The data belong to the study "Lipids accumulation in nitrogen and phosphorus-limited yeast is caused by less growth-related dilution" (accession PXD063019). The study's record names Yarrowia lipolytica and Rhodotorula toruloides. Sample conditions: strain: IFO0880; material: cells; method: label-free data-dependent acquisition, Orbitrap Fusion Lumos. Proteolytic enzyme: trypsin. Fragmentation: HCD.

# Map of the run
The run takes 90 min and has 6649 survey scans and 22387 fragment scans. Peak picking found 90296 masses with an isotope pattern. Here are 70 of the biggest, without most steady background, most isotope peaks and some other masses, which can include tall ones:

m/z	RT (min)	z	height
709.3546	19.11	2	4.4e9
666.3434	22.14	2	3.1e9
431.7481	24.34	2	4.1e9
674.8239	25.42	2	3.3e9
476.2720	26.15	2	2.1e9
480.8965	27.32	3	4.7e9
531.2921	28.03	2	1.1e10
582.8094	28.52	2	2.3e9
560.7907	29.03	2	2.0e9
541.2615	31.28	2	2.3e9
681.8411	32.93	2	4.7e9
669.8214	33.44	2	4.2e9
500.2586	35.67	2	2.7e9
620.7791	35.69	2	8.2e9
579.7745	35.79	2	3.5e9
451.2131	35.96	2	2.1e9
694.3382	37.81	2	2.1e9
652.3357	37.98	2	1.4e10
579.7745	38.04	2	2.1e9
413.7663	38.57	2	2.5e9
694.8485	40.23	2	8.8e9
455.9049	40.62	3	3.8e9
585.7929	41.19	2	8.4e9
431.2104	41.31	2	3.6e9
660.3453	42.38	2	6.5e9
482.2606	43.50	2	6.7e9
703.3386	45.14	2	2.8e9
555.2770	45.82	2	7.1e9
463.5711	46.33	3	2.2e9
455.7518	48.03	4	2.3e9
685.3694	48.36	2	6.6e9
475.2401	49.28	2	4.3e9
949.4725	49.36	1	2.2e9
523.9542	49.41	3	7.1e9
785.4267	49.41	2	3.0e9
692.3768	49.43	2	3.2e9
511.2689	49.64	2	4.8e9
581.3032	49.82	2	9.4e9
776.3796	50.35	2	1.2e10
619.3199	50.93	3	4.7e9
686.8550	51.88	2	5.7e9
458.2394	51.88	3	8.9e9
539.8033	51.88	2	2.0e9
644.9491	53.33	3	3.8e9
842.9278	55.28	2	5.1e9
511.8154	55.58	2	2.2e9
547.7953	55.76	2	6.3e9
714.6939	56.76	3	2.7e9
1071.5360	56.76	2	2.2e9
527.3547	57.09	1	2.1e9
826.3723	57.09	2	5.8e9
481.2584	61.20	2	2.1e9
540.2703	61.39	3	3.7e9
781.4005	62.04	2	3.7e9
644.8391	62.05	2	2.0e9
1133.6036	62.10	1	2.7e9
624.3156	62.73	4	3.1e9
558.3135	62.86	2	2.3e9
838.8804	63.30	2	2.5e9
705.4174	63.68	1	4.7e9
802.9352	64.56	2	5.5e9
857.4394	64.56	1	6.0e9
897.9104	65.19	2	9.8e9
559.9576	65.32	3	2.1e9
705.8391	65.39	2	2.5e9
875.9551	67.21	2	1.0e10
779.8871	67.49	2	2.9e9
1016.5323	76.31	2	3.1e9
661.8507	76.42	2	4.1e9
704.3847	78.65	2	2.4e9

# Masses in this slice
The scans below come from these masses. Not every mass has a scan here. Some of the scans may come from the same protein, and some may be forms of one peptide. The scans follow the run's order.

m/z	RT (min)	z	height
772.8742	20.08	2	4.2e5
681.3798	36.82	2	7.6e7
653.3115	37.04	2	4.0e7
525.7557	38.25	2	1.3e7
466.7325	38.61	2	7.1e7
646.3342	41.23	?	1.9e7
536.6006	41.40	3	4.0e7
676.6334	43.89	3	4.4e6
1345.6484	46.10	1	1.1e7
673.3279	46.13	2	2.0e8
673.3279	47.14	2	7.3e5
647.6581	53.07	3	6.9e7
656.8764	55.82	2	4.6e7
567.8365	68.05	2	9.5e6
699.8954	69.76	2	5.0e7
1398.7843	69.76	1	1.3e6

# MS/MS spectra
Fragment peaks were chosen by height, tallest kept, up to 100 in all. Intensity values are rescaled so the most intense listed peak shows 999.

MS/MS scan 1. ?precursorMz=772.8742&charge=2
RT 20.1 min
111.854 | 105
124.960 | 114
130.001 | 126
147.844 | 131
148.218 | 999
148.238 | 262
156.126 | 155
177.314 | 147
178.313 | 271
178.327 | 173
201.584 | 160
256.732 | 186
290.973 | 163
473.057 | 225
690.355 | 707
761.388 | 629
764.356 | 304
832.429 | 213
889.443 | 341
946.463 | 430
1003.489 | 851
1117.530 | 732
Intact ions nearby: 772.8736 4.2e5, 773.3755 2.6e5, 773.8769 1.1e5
Marked peaks: {"690.355": "y8", "761.388": "y9", "764.356": "prec-17^2", "832.429": "y10", "889.443": "y11", "946.463": "y12", "1003.489": "y13", "1117.530": "y14"}
Suggested sequence: LDAQNGGGAAGSSGGAVR
Chance of being right: 90%
Protein: BY PROTMAP: gi|472580420|gb|EMS18224.1| inositol/phosphatidylinositol phosphatase [Rhodosporidium toruloides NP11] gi|647403672|emb|CDR49756.1| RHTO0S32e00188g1_1 [Rhodosporidium toruloides] (FGENESH: predicted gene_16.26, A0A0K3CND0)

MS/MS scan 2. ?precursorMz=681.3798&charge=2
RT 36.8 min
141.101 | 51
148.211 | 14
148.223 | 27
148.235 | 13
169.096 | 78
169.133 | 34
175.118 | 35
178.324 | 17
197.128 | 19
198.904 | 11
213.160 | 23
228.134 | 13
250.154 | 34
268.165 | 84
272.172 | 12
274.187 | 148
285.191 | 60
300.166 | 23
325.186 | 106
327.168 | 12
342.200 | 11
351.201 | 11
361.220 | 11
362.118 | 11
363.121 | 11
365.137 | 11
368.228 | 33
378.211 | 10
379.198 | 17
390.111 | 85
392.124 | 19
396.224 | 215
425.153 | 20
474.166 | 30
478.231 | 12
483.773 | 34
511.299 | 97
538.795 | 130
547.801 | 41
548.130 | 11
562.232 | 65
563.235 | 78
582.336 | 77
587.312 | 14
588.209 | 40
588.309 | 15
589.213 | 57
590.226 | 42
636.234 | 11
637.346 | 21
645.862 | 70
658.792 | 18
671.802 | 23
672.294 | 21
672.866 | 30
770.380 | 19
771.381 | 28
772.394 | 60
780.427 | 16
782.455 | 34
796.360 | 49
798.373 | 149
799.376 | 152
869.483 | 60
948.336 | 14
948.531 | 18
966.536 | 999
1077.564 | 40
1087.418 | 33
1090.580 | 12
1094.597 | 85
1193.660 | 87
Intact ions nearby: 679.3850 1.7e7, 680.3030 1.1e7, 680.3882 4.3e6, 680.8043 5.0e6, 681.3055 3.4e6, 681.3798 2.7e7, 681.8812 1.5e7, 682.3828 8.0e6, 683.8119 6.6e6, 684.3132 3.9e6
Marked peaks: {"141.101": "a2", "169.096": "b2", "169.133": "internal PV-28", "175.118": "y1", "197.128": "internal PV", "228.134": "internal VQ", "250.154": "b3-18", "268.165": "b3", "272.172": "y2", "325.186": "internal PVQ", "368.228": "a4", "378.211": "b4-18", "379.198": "b4-17", "396.224": "b4", "483.773": "y10^2", "511.299": "y5", "538.795": "y11-18^2", "547.801": "y11^2", "582.336": "y6", "637.346": "y13-17^2", "645.862": "y13^2", "672.866": "prec-17^2", "780.427": "b8", "782.455": "y8", "869.483": "y9", "966.536": "y10", "1077.564": "y11-17", "1090.580": "b12", "1094.597": "y11", "1193.660": "y12"}
Suggested sequence: APVQPSTVAPAAPR
Chance of being right: 99%
Protein: BY PROTMAP: gi|472585584|gb|EMS23135.1| G2/mitotic-specific cyclin 3/4 [Rhodosporidium toruloides NP11] gi|647400732|emb|CDR46453.1| RHTO0S12e04610g1_1 [Rhodosporidium toruloides] (FGENESH: predicted gene_14.74, A0A0K3CNT9)

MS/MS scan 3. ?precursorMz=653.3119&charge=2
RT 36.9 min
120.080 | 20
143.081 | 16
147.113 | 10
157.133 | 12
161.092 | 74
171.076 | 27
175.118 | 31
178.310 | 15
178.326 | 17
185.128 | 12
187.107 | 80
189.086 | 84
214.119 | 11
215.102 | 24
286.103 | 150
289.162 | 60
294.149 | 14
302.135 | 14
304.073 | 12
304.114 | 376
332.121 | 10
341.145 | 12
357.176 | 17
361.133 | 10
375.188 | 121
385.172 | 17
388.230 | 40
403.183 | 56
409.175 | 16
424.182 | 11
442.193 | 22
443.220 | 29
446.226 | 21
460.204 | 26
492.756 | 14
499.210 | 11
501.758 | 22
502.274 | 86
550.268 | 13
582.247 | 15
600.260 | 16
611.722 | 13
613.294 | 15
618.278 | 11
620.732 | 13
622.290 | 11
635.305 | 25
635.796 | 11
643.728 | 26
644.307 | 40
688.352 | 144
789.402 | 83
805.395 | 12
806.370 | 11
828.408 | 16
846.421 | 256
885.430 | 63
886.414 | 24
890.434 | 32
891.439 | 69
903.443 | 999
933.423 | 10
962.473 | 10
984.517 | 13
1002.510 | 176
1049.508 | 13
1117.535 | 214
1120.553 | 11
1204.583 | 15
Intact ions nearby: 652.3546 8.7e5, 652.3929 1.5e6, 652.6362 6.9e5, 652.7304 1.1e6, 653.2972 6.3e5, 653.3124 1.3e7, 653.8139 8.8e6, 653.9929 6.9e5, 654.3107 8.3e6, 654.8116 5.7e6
Marked peaks: {"161.092": "a2", "171.076": "b2-18", "175.118": "y1", "187.107": "internal DV-28", "189.086": "b2", "214.119": "internal NV", "215.102": "internal DV", "286.103": "b3-18", "289.162": "y2", "302.135": "internal SDV", "304.114": "b3", "375.188": "a4", "385.172": "b4-18", "388.230": "y3", "403.183": "b4", "442.193": "b5-18", "443.220": "y8-18^2", "460.204": "b5", "492.756": "y9-18^2", "499.210": "b6-18", "501.758": "y9^2", "502.274": "y4", "550.268": "y10-18^2", "600.260": "b7-18", "618.278": "b7", "644.307": "prec-18^2", "688.352": "y5", "789.402": "y6", "828.408": "y7-18", "846.421": "y7", "885.430": "y8-18", "886.414": "y8-17", "903.443": "y8", "1002.510": "y9", "1117.535": "y10"}
Suggested sequence: TSDVGGTWNVNR
Chance of being right: 99%
Protein: RHTO0S11e04676g1_1 (RHTO0S_11e04676g, A0A061B8S2)

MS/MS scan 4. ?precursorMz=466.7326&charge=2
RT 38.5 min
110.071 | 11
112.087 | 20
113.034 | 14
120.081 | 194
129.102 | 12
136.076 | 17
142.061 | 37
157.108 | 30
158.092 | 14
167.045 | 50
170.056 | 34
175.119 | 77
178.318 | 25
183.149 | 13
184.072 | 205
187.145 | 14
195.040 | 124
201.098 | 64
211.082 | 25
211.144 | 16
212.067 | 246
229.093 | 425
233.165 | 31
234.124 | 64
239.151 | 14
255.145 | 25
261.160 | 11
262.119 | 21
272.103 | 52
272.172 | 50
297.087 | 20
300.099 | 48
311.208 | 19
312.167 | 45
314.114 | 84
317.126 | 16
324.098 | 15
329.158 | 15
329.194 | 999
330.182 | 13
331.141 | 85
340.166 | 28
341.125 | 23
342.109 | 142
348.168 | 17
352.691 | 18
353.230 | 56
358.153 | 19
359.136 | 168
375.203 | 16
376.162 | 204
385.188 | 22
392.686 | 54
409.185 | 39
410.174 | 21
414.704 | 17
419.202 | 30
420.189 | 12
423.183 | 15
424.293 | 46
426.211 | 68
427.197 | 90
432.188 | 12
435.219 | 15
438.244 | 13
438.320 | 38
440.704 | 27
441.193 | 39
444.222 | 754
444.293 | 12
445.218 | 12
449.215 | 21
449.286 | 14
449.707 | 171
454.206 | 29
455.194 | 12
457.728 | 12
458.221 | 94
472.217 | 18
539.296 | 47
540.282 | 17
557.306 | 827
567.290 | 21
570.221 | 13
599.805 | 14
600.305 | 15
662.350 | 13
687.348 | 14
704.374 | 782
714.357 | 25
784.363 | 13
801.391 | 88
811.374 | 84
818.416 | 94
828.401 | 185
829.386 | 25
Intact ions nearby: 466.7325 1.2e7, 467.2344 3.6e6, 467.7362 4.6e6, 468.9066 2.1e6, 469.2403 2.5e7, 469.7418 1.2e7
Marked peaks: {"112.087": "immonium R-17", "120.081": "immonium F", "157.108": "y1-18", "158.092": "y1-17", "175.119": "y1", "201.098": "a2", "211.082": "b2-18", "212.067": "b2-17", "229.093": "b2", "233.165": "internal FL-28", "234.124": "internal NF-28", "255.145": "y2-17", "261.160": "internal FL", "262.119": "internal NF", "272.172": "y2", "312.167": "y3-17", "329.194": "y3", "348.168": "a3", "352.691": "y6^2", "358.153": "b3-18", "359.136": "b3-17", "375.203": "internal NFL", "376.162": "b3", "426.211": "y4-18", "427.197": "y4-17", "444.222": "y4", "457.728": "prec-18^2", "458.221": "prec-17^2", "472.217": "b4-17", "539.296": "y5-18", "540.282": "y5-17", "557.306": "y5", "687.348": "y6-17", "704.374": "y6", "801.391": "y7-17", "818.416": "y7"}
Suggested sequence: NNFLDGPR
Chance of being right: 99%
Protein: BY PROTMAP: gi|472580420|gb|EMS18224.1| inositol/phosphatidylinositol phosphatase [Rhodosporidium toruloides NP11] gi|647403672|emb|CDR49756.1| RHTO0S32e00188g1_1 [Rhodosporidium toruloides] (FGENESH: predicted gene_16.26, A0A0K3CND0)

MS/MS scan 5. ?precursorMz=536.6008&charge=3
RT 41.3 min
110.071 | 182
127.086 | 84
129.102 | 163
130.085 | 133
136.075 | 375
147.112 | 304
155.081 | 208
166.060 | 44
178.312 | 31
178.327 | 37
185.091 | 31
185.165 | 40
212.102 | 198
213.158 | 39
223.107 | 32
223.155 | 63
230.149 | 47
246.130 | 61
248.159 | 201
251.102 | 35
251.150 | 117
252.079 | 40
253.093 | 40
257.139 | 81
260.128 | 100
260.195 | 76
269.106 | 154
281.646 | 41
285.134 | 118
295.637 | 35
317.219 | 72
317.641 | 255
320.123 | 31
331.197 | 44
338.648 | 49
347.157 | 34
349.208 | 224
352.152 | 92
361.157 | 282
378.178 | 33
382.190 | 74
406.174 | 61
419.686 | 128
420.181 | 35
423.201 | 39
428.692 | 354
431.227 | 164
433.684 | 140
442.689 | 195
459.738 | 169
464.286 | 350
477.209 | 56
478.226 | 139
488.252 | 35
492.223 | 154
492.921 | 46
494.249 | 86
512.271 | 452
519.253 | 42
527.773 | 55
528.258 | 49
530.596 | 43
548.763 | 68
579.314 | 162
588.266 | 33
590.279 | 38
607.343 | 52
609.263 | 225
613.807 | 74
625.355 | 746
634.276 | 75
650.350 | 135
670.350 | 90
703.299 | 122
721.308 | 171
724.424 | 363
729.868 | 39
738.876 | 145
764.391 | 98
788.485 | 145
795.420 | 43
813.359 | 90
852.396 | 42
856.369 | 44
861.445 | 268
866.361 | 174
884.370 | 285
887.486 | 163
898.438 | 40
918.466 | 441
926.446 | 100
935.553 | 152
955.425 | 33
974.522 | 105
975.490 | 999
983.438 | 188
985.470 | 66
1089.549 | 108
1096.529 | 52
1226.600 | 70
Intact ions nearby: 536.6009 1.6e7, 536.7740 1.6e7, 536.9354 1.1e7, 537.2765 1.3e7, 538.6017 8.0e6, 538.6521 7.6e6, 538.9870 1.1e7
Marked peaks: {"110.071": "immonium H", "129.102": "y1-18", "130.085": "y1-17", "136.075": "immonium Y", "147.112": "y1", "185.165": "internal VL-28", "213.158": "internal VL", "223.107": "internal SY-28", "223.155": "internal HL-28", "230.149": "y2-18", "248.159": "y2", "251.102": "internal SY", "251.150": "internal HL", "253.093": "internal HD", "260.128": "b4^2", "269.106": "b2", "317.641": "b5^2", "331.197": "y3-18", "349.208": "y3", "352.152": "b6-18^2", "361.157": "b6^2", "382.190": "b3", "433.684": "b7-18^2", "442.689": "b7^2", "492.223": "b8^2", "492.921": "y12^3", "512.271": "y4", "519.253": "b4", "530.596": "prec-18^3", "548.763": "b9^2", "607.343": "y5-18", "613.807": "y10^2", "625.355": "y5", "634.276": "b5", "670.350": "y11^2", "703.299": "b6-18", "721.308": "b6", "724.424": "y6", "729.868": "y12-18^2", "738.876": "y12^2", "866.361": "b7-18", "884.370": "b7", "887.486": "y7", "974.522": "y8", "983.438": "b8", "1089.549": "y9", "1096.529": "b9", "1226.600": "y10"}
Suggested sequence: MHLHDSYVLYTTK
Chance of being right: 99%
Protein: BY PROTMAP: gi|472580420|gb|EMS18224.1| inositol/phosphatidylinositol phosphatase [Rhodosporidium toruloides NP11] gi|647403672|emb|CDR49756.1| RHTO0S32e00188g1_1 [Rhodosporidium toruloides] (FGENESH: predicted gene_16.26, A0A0K3CND0)

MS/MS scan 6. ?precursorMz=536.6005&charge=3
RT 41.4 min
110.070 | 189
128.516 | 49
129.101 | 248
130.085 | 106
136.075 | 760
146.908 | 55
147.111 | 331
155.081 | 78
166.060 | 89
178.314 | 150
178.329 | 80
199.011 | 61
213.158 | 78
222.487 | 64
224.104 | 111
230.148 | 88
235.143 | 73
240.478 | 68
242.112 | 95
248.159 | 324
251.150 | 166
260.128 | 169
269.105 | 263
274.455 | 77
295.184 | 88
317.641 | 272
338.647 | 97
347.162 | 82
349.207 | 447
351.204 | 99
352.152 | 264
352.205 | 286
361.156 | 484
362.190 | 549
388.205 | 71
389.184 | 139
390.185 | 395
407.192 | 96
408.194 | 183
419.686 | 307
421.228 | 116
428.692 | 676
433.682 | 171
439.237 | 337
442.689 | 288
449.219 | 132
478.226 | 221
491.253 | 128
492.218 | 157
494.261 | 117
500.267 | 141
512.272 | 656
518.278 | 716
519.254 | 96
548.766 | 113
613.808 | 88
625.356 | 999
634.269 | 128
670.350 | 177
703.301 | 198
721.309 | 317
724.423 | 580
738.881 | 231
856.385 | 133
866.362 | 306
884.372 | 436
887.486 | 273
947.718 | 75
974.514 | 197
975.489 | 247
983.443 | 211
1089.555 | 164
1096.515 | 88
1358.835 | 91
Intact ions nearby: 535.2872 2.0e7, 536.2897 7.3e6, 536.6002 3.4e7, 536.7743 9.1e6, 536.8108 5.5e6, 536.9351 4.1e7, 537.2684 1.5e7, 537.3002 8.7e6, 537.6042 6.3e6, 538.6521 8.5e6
The same precursor as scan 5 and at about the same time. Recurring here: that scan's y5, y6, y7, y8, y9, y10^2, y11^2 and y12^2.
Marked peaks: {"110.070": "immonium H", "129.101": "y1-18", "130.085": "y1-17", "136.075": "immonium Y", "147.111": "y1", "213.158": "internal VL", "230.148": "y2-18", "248.159": "y2", "251.150": "internal HL", "260.128": "b4^2", "269.105": "b2", "317.641": "b5^2", "349.207": "y3", "352.152": "b6-18^2", "361.156": "b6^2", "433.682": "b7-18^2", "442.689": "b7^2", "491.253": "a4", "492.218": "b8^2", "494.261": "y4-18", "512.272": "y4", "519.254": "b4", "548.766": "b9^2", "613.808": "y10^2", "625.356": "y5", "634.269": "b5", "670.350": "y11^2", "703.301": "b6-18", "721.309": "b6", "724.423": "y6", "738.881": "y12^2", "866.362": "b7-18", "884.372": "b7", "887.486": "y7", "974.514": "y8", "983.443": "b8", "1089.555": "y9", "1096.515": "b9"}
Suggested sequence: MHLHDSYVLYTTK
Chance of being right: 99%
Protein: BY PROTMAP: gi|472580420|gb|EMS18224.1| inositol/phosphatidylinositol phosphatase [Rhodosporidium toruloides NP11] gi|647403672|emb|CDR49756.1| RHTO0S32e00188g1_1 [Rhodosporidium toruloides] (FGENESH: predicted gene_16.26, A0A0K3CND0)

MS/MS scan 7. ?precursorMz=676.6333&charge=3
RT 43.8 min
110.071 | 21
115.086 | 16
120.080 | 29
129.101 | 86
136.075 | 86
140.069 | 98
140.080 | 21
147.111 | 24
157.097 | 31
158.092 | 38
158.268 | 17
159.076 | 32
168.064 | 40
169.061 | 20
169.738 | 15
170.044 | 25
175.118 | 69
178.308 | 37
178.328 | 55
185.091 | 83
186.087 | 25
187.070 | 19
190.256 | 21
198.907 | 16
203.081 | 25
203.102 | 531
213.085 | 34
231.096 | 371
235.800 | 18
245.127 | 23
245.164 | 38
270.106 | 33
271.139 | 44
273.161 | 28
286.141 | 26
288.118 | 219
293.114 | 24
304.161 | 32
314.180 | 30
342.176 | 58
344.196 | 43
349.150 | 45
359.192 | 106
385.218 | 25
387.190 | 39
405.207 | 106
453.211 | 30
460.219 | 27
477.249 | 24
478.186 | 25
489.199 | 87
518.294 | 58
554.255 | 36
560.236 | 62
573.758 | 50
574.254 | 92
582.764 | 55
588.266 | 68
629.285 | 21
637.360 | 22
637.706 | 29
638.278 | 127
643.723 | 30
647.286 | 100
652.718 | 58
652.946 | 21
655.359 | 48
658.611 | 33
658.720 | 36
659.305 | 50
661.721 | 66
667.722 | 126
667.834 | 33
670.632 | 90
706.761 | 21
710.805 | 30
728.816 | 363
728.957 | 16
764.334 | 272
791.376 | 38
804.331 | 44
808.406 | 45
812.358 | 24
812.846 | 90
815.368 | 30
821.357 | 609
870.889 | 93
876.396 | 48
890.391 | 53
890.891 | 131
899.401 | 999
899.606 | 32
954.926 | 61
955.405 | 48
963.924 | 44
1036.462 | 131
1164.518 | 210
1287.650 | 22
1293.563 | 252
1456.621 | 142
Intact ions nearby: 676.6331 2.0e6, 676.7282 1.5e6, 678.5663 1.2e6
Marked peaks: nothing assigned
Suggested sequence: unidentified

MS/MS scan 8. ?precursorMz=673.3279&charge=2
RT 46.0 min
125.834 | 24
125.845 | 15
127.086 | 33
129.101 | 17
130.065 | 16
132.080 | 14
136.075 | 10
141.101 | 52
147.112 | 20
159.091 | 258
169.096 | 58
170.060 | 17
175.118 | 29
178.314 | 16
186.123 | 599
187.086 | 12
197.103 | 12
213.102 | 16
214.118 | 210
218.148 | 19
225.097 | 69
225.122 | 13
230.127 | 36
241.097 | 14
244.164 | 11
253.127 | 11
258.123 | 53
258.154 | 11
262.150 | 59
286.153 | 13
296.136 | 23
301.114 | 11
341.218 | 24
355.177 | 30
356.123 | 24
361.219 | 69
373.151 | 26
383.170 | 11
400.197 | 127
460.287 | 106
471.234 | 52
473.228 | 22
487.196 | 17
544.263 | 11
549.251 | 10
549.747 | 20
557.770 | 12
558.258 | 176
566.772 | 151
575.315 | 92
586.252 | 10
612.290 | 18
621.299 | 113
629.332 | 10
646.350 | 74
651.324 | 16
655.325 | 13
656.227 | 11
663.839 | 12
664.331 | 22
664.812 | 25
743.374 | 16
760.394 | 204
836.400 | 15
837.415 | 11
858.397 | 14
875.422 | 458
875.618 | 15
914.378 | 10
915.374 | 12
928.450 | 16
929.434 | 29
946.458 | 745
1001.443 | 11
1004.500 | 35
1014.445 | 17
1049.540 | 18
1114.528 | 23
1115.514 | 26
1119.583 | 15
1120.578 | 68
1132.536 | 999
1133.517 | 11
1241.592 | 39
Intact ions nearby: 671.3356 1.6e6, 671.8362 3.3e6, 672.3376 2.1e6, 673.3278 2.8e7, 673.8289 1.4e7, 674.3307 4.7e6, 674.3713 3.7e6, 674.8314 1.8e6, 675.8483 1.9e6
Marked peaks: {"159.091": "immonium W", "175.118": "y1", "186.123": "a2", "214.118": "b2", "230.127": "internal WA-28", "258.123": "internal WA", "262.150": "y2", "286.153": "internal VW", "301.114": "internal ADN", "361.219": "y3", "373.151": "internal WAD", "383.170": "b3-17", "400.197": "b3", "460.287": "y4", "471.234": "b4", "487.196": "internal WADN", "557.770": "y10-18^2", "558.258": "y10-17^2", "566.772": "y10^2", "575.315": "y5", "646.350": "y6", "664.812": "prec-17^2", "743.374": "y7-17", "760.394": "y7", "858.397": "y8-17", "875.422": "y8", "928.450": "y9-18", "929.434": "y9-17", "946.458": "y9", "1114.528": "y10-18", "1115.514": "y10-17", "1132.536": "y10"}
Suggested sequence: NVWADNADVVSR
Chance of being right: 99%
Protein: BY PROTMAP: gi|472580420|gb|EMS18224.1| inositol/phosphatidylinositol phosphatase [Rhodosporidium toruloides NP11] gi|647403672|emb|CDR49756.1| RHTO0S32e00188g1_1 [Rhodosporidium toruloides] (FGENESH: predicted gene_16.26, A0A0K3CND0)

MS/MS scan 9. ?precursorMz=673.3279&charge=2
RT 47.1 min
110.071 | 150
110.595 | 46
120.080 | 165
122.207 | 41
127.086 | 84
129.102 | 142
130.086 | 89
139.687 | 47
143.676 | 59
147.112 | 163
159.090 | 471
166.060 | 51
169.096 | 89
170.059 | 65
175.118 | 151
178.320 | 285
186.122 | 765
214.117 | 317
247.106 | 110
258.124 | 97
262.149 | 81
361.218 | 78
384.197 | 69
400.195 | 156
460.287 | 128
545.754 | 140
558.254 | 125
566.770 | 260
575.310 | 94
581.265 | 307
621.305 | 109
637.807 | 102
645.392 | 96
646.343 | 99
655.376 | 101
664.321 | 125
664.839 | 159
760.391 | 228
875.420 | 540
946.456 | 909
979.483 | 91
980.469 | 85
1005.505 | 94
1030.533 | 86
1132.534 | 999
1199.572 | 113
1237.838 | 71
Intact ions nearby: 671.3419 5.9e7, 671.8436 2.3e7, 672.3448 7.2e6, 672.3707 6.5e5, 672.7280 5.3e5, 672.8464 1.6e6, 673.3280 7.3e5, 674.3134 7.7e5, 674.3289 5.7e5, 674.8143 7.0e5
The same precursor as scan 8. Recurring here: scan 8's y4, y5, y6, y7, y8, y9, y10 and y10^2.
Marked peaks: {"159.090": "immonium W", "175.118": "y1", "186.122": "a2", "214.117": "b2", "258.124": "internal WA", "262.149": "y2", "361.218": "y3", "400.195": "b3", "460.287": "y4", "558.254": "y10-17^2", "566.770": "y10^2", "575.310": "y5", "646.343": "y6", "664.321": "prec-18^2", "760.391": "y7", "875.420": "y8", "946.456": "y9", "1132.534": "y10"}
Suggested sequence: NVWADNADVVSR
Chance of being right: 99%
Protein: BY PROTMAP: gi|472580420|gb|EMS18224.1| inositol/phosphatidylinositol phosphatase [Rhodosporidium toruloides NP11] gi|647403672|emb|CDR49756.1| RHTO0S32e00188g1_1 [Rhodosporidium toruloides] (FGENESH: predicted gene_16.26, A0A0K3CND0)

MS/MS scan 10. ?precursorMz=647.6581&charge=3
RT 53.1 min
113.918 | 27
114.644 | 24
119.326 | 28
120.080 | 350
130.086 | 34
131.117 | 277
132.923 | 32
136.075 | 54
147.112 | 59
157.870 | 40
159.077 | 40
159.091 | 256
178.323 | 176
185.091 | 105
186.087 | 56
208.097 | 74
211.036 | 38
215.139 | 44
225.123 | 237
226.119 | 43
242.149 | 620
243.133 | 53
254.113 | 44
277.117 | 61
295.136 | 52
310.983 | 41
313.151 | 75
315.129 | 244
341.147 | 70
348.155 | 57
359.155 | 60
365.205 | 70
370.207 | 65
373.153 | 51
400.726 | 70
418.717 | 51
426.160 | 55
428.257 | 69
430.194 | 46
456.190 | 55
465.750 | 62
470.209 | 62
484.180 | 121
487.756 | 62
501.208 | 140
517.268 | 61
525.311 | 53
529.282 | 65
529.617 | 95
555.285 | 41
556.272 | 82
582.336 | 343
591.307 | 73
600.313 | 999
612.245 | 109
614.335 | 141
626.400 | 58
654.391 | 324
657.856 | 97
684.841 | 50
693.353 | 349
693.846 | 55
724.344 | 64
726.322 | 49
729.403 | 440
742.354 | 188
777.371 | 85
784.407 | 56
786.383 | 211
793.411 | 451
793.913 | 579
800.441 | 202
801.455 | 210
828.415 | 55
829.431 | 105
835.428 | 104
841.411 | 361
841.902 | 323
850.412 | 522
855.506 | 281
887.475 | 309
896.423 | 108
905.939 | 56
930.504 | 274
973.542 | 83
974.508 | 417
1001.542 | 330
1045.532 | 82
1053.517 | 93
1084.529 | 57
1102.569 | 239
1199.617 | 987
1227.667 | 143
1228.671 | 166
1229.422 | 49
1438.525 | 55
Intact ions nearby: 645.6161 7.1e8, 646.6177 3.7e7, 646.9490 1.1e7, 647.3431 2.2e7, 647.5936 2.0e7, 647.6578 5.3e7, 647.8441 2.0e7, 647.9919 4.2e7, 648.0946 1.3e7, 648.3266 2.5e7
Marked peaks: {"120.080": "immonium F", "130.086": "y1-17", "147.112": "y1", "159.077": "internal AS", "159.091": "immonium W", "186.087": "internal QG", "225.123": "b2-17", "226.119": "internal PGA", "242.149": "b2", "313.151": "internal PGAS", "315.129": "internal QGE", "365.205": "y7^2", "370.207": "b3", "373.153": "internal GEW", "400.726": "y8^2", "487.756": "y10^2", "501.208": "internal QGEW", "525.311": "y5", "556.272": "b5", "582.336": "y6", "591.307": "y13-18^2", "600.313": "y13^2", "684.841": "y14-17^2", "693.353": "y14^2", "724.344": "b6-18", "729.403": "y7", "742.354": "b6", "777.371": "y16-18^2", "786.383": "y16^2", "800.441": "y8", "841.411": "y17-18^2", "841.902": "y17-17^2", "850.412": "y17^2", "887.475": "y9", "896.423": "b8", "905.939": "y18-17^2", "974.508": "y10", "1045.532": "y11", "1102.569": "y12", "1199.617": "y13"}
Suggested sequence: LQQGEWPGASSAFGGHAIK
Chance of being right: 99%
Protein: BY PROTMAP: gi|472585584|gb|EMS23135.1| G2/mitotic-specific cyclin 3/4 [Rhodosporidium toruloides NP11] gi|647400732|emb|CDR46453.1| RHTO0S12e04610g1_1 [Rhodosporidium toruloides] (FGENESH: predicted gene_14.74, A0A0K3CNT9)
Probably mixed in: VRDLGLFEAPSSSPSSTPSTAVRPK, 4+, precursor 647.34. Ions: b6 654.391, b7 801.455, y8 855.506, b8 930.504, b9 1001.542, y12 1227.667

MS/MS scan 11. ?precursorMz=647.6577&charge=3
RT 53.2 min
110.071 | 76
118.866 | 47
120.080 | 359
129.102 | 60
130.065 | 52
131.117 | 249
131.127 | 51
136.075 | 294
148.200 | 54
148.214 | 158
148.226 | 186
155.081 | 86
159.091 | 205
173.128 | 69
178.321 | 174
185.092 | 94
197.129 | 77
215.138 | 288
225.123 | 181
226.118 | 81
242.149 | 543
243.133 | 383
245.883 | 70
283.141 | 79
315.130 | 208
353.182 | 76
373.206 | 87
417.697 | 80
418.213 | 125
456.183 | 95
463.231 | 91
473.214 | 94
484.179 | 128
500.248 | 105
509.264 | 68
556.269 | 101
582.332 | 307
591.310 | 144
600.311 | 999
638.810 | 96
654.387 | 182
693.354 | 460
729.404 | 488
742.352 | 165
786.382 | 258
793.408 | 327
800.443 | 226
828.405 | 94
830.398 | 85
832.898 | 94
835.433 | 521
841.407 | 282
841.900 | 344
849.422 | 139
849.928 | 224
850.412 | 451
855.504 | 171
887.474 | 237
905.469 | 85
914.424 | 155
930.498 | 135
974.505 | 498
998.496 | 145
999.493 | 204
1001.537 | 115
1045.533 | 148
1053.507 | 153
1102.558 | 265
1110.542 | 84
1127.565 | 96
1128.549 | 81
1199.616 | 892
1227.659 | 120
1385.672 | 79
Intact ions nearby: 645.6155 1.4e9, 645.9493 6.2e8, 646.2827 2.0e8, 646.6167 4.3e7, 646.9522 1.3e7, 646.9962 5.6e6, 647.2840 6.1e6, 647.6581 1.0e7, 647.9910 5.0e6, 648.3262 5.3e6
Same precursor as scan 10 and at about the same time. Shared peaks include scan 10's y10, y11, y12, y13, y13^2, y14^2, y16^2 and y17^2.
Marked peaks: {"110.071": "immonium H", "120.080": "immonium F", "129.102": "y1-18", "155.081": "internal PG", "159.091": "immonium W", "225.123": "b2-17", "226.118": "internal PGA", "242.149": "b2", "315.130": "internal QGE", "353.182": "b3-17", "556.269": "b5", "582.332": "y6", "591.310": "y13-18^2", "600.311": "y13^2", "693.354": "y14^2", "729.404": "y7", "742.352": "b6", "786.382": "y16^2", "800.443": "y8", "841.407": "y17-18^2", "841.900": "y17-17^2", "850.412": "y17^2", "887.474": "y9", "974.505": "y10", "1045.533": "y11", "1102.558": "y12", "1199.616": "y13"}
Suggested sequence: LQQGEWPGASSAFGGHAIK
Chance of being right: 99%
Protein: BY PROTMAP: gi|472585584|gb|EMS23135.1| G2/mitotic-specific cyclin 3/4 [Rhodosporidium toruloides NP11] gi|647400732|emb|CDR46453.1| RHTO0S12e04610g1_1 [Rhodosporidium toruloides] (FGENESH: predicted gene_14.74, A0A0K3CNT9)

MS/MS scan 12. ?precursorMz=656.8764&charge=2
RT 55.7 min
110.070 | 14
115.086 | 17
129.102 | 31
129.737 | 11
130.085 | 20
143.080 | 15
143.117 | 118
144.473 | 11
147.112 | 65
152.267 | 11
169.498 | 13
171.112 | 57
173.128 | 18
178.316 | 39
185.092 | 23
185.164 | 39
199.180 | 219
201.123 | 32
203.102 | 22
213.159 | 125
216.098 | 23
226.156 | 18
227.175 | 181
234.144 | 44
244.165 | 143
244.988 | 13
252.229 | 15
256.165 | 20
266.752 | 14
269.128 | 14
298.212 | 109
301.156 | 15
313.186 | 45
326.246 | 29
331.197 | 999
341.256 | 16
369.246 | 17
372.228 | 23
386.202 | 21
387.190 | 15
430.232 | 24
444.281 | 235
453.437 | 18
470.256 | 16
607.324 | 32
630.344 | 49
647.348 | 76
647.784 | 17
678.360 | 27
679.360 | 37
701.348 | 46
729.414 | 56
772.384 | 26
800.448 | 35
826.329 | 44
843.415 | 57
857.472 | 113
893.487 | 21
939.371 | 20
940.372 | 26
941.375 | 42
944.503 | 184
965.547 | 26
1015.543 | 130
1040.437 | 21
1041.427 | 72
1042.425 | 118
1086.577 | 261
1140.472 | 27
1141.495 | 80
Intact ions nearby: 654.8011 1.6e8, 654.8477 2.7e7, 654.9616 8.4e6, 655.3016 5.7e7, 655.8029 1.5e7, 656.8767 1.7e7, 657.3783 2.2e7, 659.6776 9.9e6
Marked peaks: {"129.102": "y1-18", "130.085": "y1-17", "147.112": "y1", "199.180": "a2", "216.098": "internal ASG", "226.156": "y2-18", "227.175": "b2", "244.165": "y2", "256.165": "internal LAA", "298.212": "b3", "341.256": "a4", "369.246": "b4", "430.232": "y4", "630.344": "y6", "729.414": "y7", "800.448": "y8", "857.472": "y9", "944.503": "y10", "1015.543": "y11", "1086.577": "y12"}
Suggested sequence: LLAASGAVSLADPK
Chance of being right: 99%
Protein: Kynureninase (FGENESH: predicted gene_1.316, A0A0K3C7K7)

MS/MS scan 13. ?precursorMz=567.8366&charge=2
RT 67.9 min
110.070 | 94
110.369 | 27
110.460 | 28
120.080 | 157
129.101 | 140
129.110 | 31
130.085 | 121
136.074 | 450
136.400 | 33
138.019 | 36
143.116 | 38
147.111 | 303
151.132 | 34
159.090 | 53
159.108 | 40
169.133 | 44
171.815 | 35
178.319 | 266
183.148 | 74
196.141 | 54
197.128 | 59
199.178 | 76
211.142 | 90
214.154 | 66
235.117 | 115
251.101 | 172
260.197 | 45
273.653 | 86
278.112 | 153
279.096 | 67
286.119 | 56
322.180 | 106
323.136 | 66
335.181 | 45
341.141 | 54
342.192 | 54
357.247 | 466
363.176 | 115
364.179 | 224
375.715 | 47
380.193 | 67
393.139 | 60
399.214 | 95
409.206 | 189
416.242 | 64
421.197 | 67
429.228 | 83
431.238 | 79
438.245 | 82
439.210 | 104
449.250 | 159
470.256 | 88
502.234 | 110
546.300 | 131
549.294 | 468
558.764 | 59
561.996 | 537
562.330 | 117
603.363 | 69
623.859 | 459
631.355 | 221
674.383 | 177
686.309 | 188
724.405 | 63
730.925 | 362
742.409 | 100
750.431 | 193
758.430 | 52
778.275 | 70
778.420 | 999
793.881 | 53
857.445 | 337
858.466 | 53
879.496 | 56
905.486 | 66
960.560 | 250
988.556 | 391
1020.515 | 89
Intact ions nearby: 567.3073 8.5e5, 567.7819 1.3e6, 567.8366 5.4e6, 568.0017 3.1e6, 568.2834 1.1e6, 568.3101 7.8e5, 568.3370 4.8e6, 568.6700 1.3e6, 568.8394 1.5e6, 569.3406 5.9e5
Marked peaks: {"120.080": "immonium F", "129.101": "y1-18", "130.085": "y1-17", "147.111": "y1", "260.197": "y2", "357.247": "y3", "438.245": "b7^2", "603.363": "a5", "631.355": "b5", "750.431": "a6", "778.420": "b6", "879.496": "y7", "960.560": "a8", "988.556": "b8"}
Suggested sequence: VRDFLFPLK
Chance of being right: 65%
Protein: RHTO0S11e04676g1_1 (RHTO0S_11e04676g, A0A061B8S2), if the peptide is right

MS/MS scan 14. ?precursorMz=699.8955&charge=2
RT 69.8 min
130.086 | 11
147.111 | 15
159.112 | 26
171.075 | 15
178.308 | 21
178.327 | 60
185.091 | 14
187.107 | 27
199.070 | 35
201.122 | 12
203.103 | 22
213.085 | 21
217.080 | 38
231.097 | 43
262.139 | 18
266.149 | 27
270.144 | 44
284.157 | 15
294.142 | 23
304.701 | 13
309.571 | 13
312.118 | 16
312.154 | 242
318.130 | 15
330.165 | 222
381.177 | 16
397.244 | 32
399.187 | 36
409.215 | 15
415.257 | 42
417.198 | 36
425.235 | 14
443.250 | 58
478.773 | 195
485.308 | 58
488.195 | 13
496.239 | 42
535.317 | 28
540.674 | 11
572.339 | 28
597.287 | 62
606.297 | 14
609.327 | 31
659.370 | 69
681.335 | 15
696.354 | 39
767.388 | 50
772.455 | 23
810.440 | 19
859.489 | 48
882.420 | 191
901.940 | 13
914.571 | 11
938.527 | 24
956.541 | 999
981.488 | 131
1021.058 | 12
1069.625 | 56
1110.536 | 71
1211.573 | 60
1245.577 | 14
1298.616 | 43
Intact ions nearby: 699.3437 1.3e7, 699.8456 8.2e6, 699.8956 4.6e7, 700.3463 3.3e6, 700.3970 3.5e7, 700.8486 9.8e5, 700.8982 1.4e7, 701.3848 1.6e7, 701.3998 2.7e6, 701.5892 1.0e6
Marked peaks: {"130.086": "y1-17", "147.111": "y1", "185.091": "internal PS", "199.070": "b2-18", "201.122": "internal SL", "217.080": "b2", "312.154": "b3-18", "330.165": "b3", "415.257": "a4", "425.235": "b4-18", "443.250": "b4", "478.773": "y9^2", "485.308": "y4", "535.317": "y10^2", "572.339": "y5", "609.327": "b6-18", "659.370": "y6", "772.455": "y7", "859.489": "y8", "938.527": "y9-18", "956.541": "y9", "1069.625": "y10"}
Suggested sequence: ESLLPSLSSPQIK
Chance of being right: 99%
Protein: BY PROTMAP: gi|472580420|gb|EMS18224.1| inositol/phosphatidylinositol phosphatase [Rhodosporidium toruloides NP11] gi|647403672|emb|CDR49756.1| RHTO0S32e00188g1_1 [Rhodosporidium toruloides] (FGENESH: predicted gene_16.26, A0A0K3CND0)
Probably mixed in: VSTEVDASLSFDK, 2+, precursor 699.34. Ions: b2 187.107, y2 262.139, b4 417.198, y4 496.239, y6 696.354, y7 767.388, y8 882.420, y9 981.488, y10 1110.536, y11 1211.573, y12 1298.616

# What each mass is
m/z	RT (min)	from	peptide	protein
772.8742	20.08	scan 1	LDAQNGGGAAGSSGGAVR	BY PROTMAP: gi|472580420|gb|EMS18224.1| inositol/phosphatidylinositol phosphatase [Rhodosporidium toruloides NP11] gi|647403672|emb|CDR49756.1| RHTO0S32e00188g1_1 [Rhodosporidium toruloides] (A0A0K3CND0)
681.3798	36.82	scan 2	APVQPSTVAPAAPR	BY PROTMAP: gi|472585584|gb|EMS23135.1| G2/mitotic-specific cyclin 3/4 [Rhodosporidium toruloides NP11] gi|647400732|emb|CDR46453.1| RHTO0S12e04610g1_1 [Rhodosporidium toruloides] (A0A0K3CNT9)
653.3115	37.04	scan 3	TSDVGGTWNVNR	RHTO0S11e04676g1_1 (A0A061B8S2)
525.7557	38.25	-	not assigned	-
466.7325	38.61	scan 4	NNFLDGPR	BY PROTMAP: gi|472580420|gb|EMS18224.1| inositol/phosphatidylinositol phosphatase [Rhodosporidium toruloides NP11] gi|647403672|emb|CDR49756.1| RHTO0S32e00188g1_1 [Rhodosporidium toruloides] (A0A0K3CND0)
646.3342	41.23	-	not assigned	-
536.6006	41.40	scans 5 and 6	MHLHDSYVLYTTK	BY PROTMAP: gi|472580420|gb|EMS18224.1| inositol/phosphatidylinositol phosphatase [Rhodosporidium toruloides NP11] gi|647403672|emb|CDR49756.1| RHTO0S32e00188g1_1 [Rhodosporidium toruloides] (A0A0K3CND0)
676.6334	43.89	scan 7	not assigned	-
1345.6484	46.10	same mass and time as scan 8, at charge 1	NVWADNADVVSR	BY PROTMAP: gi|472580420|gb|EMS18224.1| inositol/phosphatidylinositol phosphatase [Rhodosporidium toruloides NP11] gi|647403672|emb|CDR49756.1| RHTO0S32e00188g1_1 [Rhodosporidium toruloides] (A0A0K3CND0)
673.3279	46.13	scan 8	NVWADNADVVSR	BY PROTMAP: gi|472580420|gb|EMS18224.1| inositol/phosphatidylinositol phosphatase [Rhodosporidium toruloides NP11] gi|647403672|emb|CDR49756.1| RHTO0S32e00188g1_1 [Rhodosporidium toruloides] (A0A0K3CND0)
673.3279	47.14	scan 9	NVWADNADVVSR	BY PROTMAP: gi|472580420|gb|EMS18224.1| inositol/phosphatidylinositol phosphatase [Rhodosporidium toruloides NP11] gi|647403672|emb|CDR49756.1| RHTO0S32e00188g1_1 [Rhodosporidium toruloides] (A0A0K3CND0)
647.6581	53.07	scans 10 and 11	LQQGEWPGASSAFGGHAIK	BY PROTMAP: gi|472585584|gb|EMS23135.1| G2/mitotic-specific cyclin 3/4 [Rhodosporidium toruloides NP11] gi|647400732|emb|CDR46453.1| RHTO0S12e04610g1_1 [Rhodosporidium toruloides] (A0A0K3CNT9)
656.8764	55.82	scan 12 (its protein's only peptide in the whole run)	LLAASGAVSLADPK	Kynureninase (A0A0K3C7K7) (rests on one peptide)
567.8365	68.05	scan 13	VRDFLFPLK (uncertain)	RHTO0S11e04676g1_1 (A0A061B8S2), if the peptide is right
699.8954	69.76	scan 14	ESLLPSLSSPQIK	BY PROTMAP: gi|472580420|gb|EMS18224.1| inositol/phosphatidylinositol phosphatase [Rhodosporidium toruloides NP11] gi|647403672|emb|CDR49756.1| RHTO0S32e00188g1_1 [Rhodosporidium toruloides] (A0A0K3CND0)
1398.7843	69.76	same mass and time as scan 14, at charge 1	ESLLPSLSSPQIK	BY PROTMAP: gi|472580420|gb|EMS18224.1| inositol/phosphatidylinositol phosphatase [Rhodosporidium toruloides NP11] gi|647403672|emb|CDR49756.1| RHTO0S32e00188g1_1 [Rhodosporidium toruloides] (A0A0K3CND0)

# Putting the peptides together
- Scans 1, 4, 5, 6, 8, 9 and 14: 5 peptides of BY PROTMAP: gi|472580420|gb|EMS18224.1| inositol/phosphatidylinositol phosphatase [Rhodosporidium toruloides NP11] gi|647403672|emb|CDR49756.1| RHTO0S32e00188g1_1 [Rhodosporidium toruloides] (FGENESH: predicted gene_16.26, A0A0K3CND0). These scans cover residues 1-13, 245-262, 454-465, 502-509 and 644-656 of its 658 residues.
- Scans 2, 10 and 11: 2 peptides of BY PROTMAP: gi|472585584|gb|EMS23135.1| G2/mitotic-specific cyclin 3/4 [Rhodosporidium toruloides NP11] gi|647400732|emb|CDR46453.1| RHTO0S12e04610g1_1 [Rhodosporidium toruloides] (FGENESH: predicted gene_14.74, A0A0K3CNT9). These scans cover residues 168-200 of its 606 residues.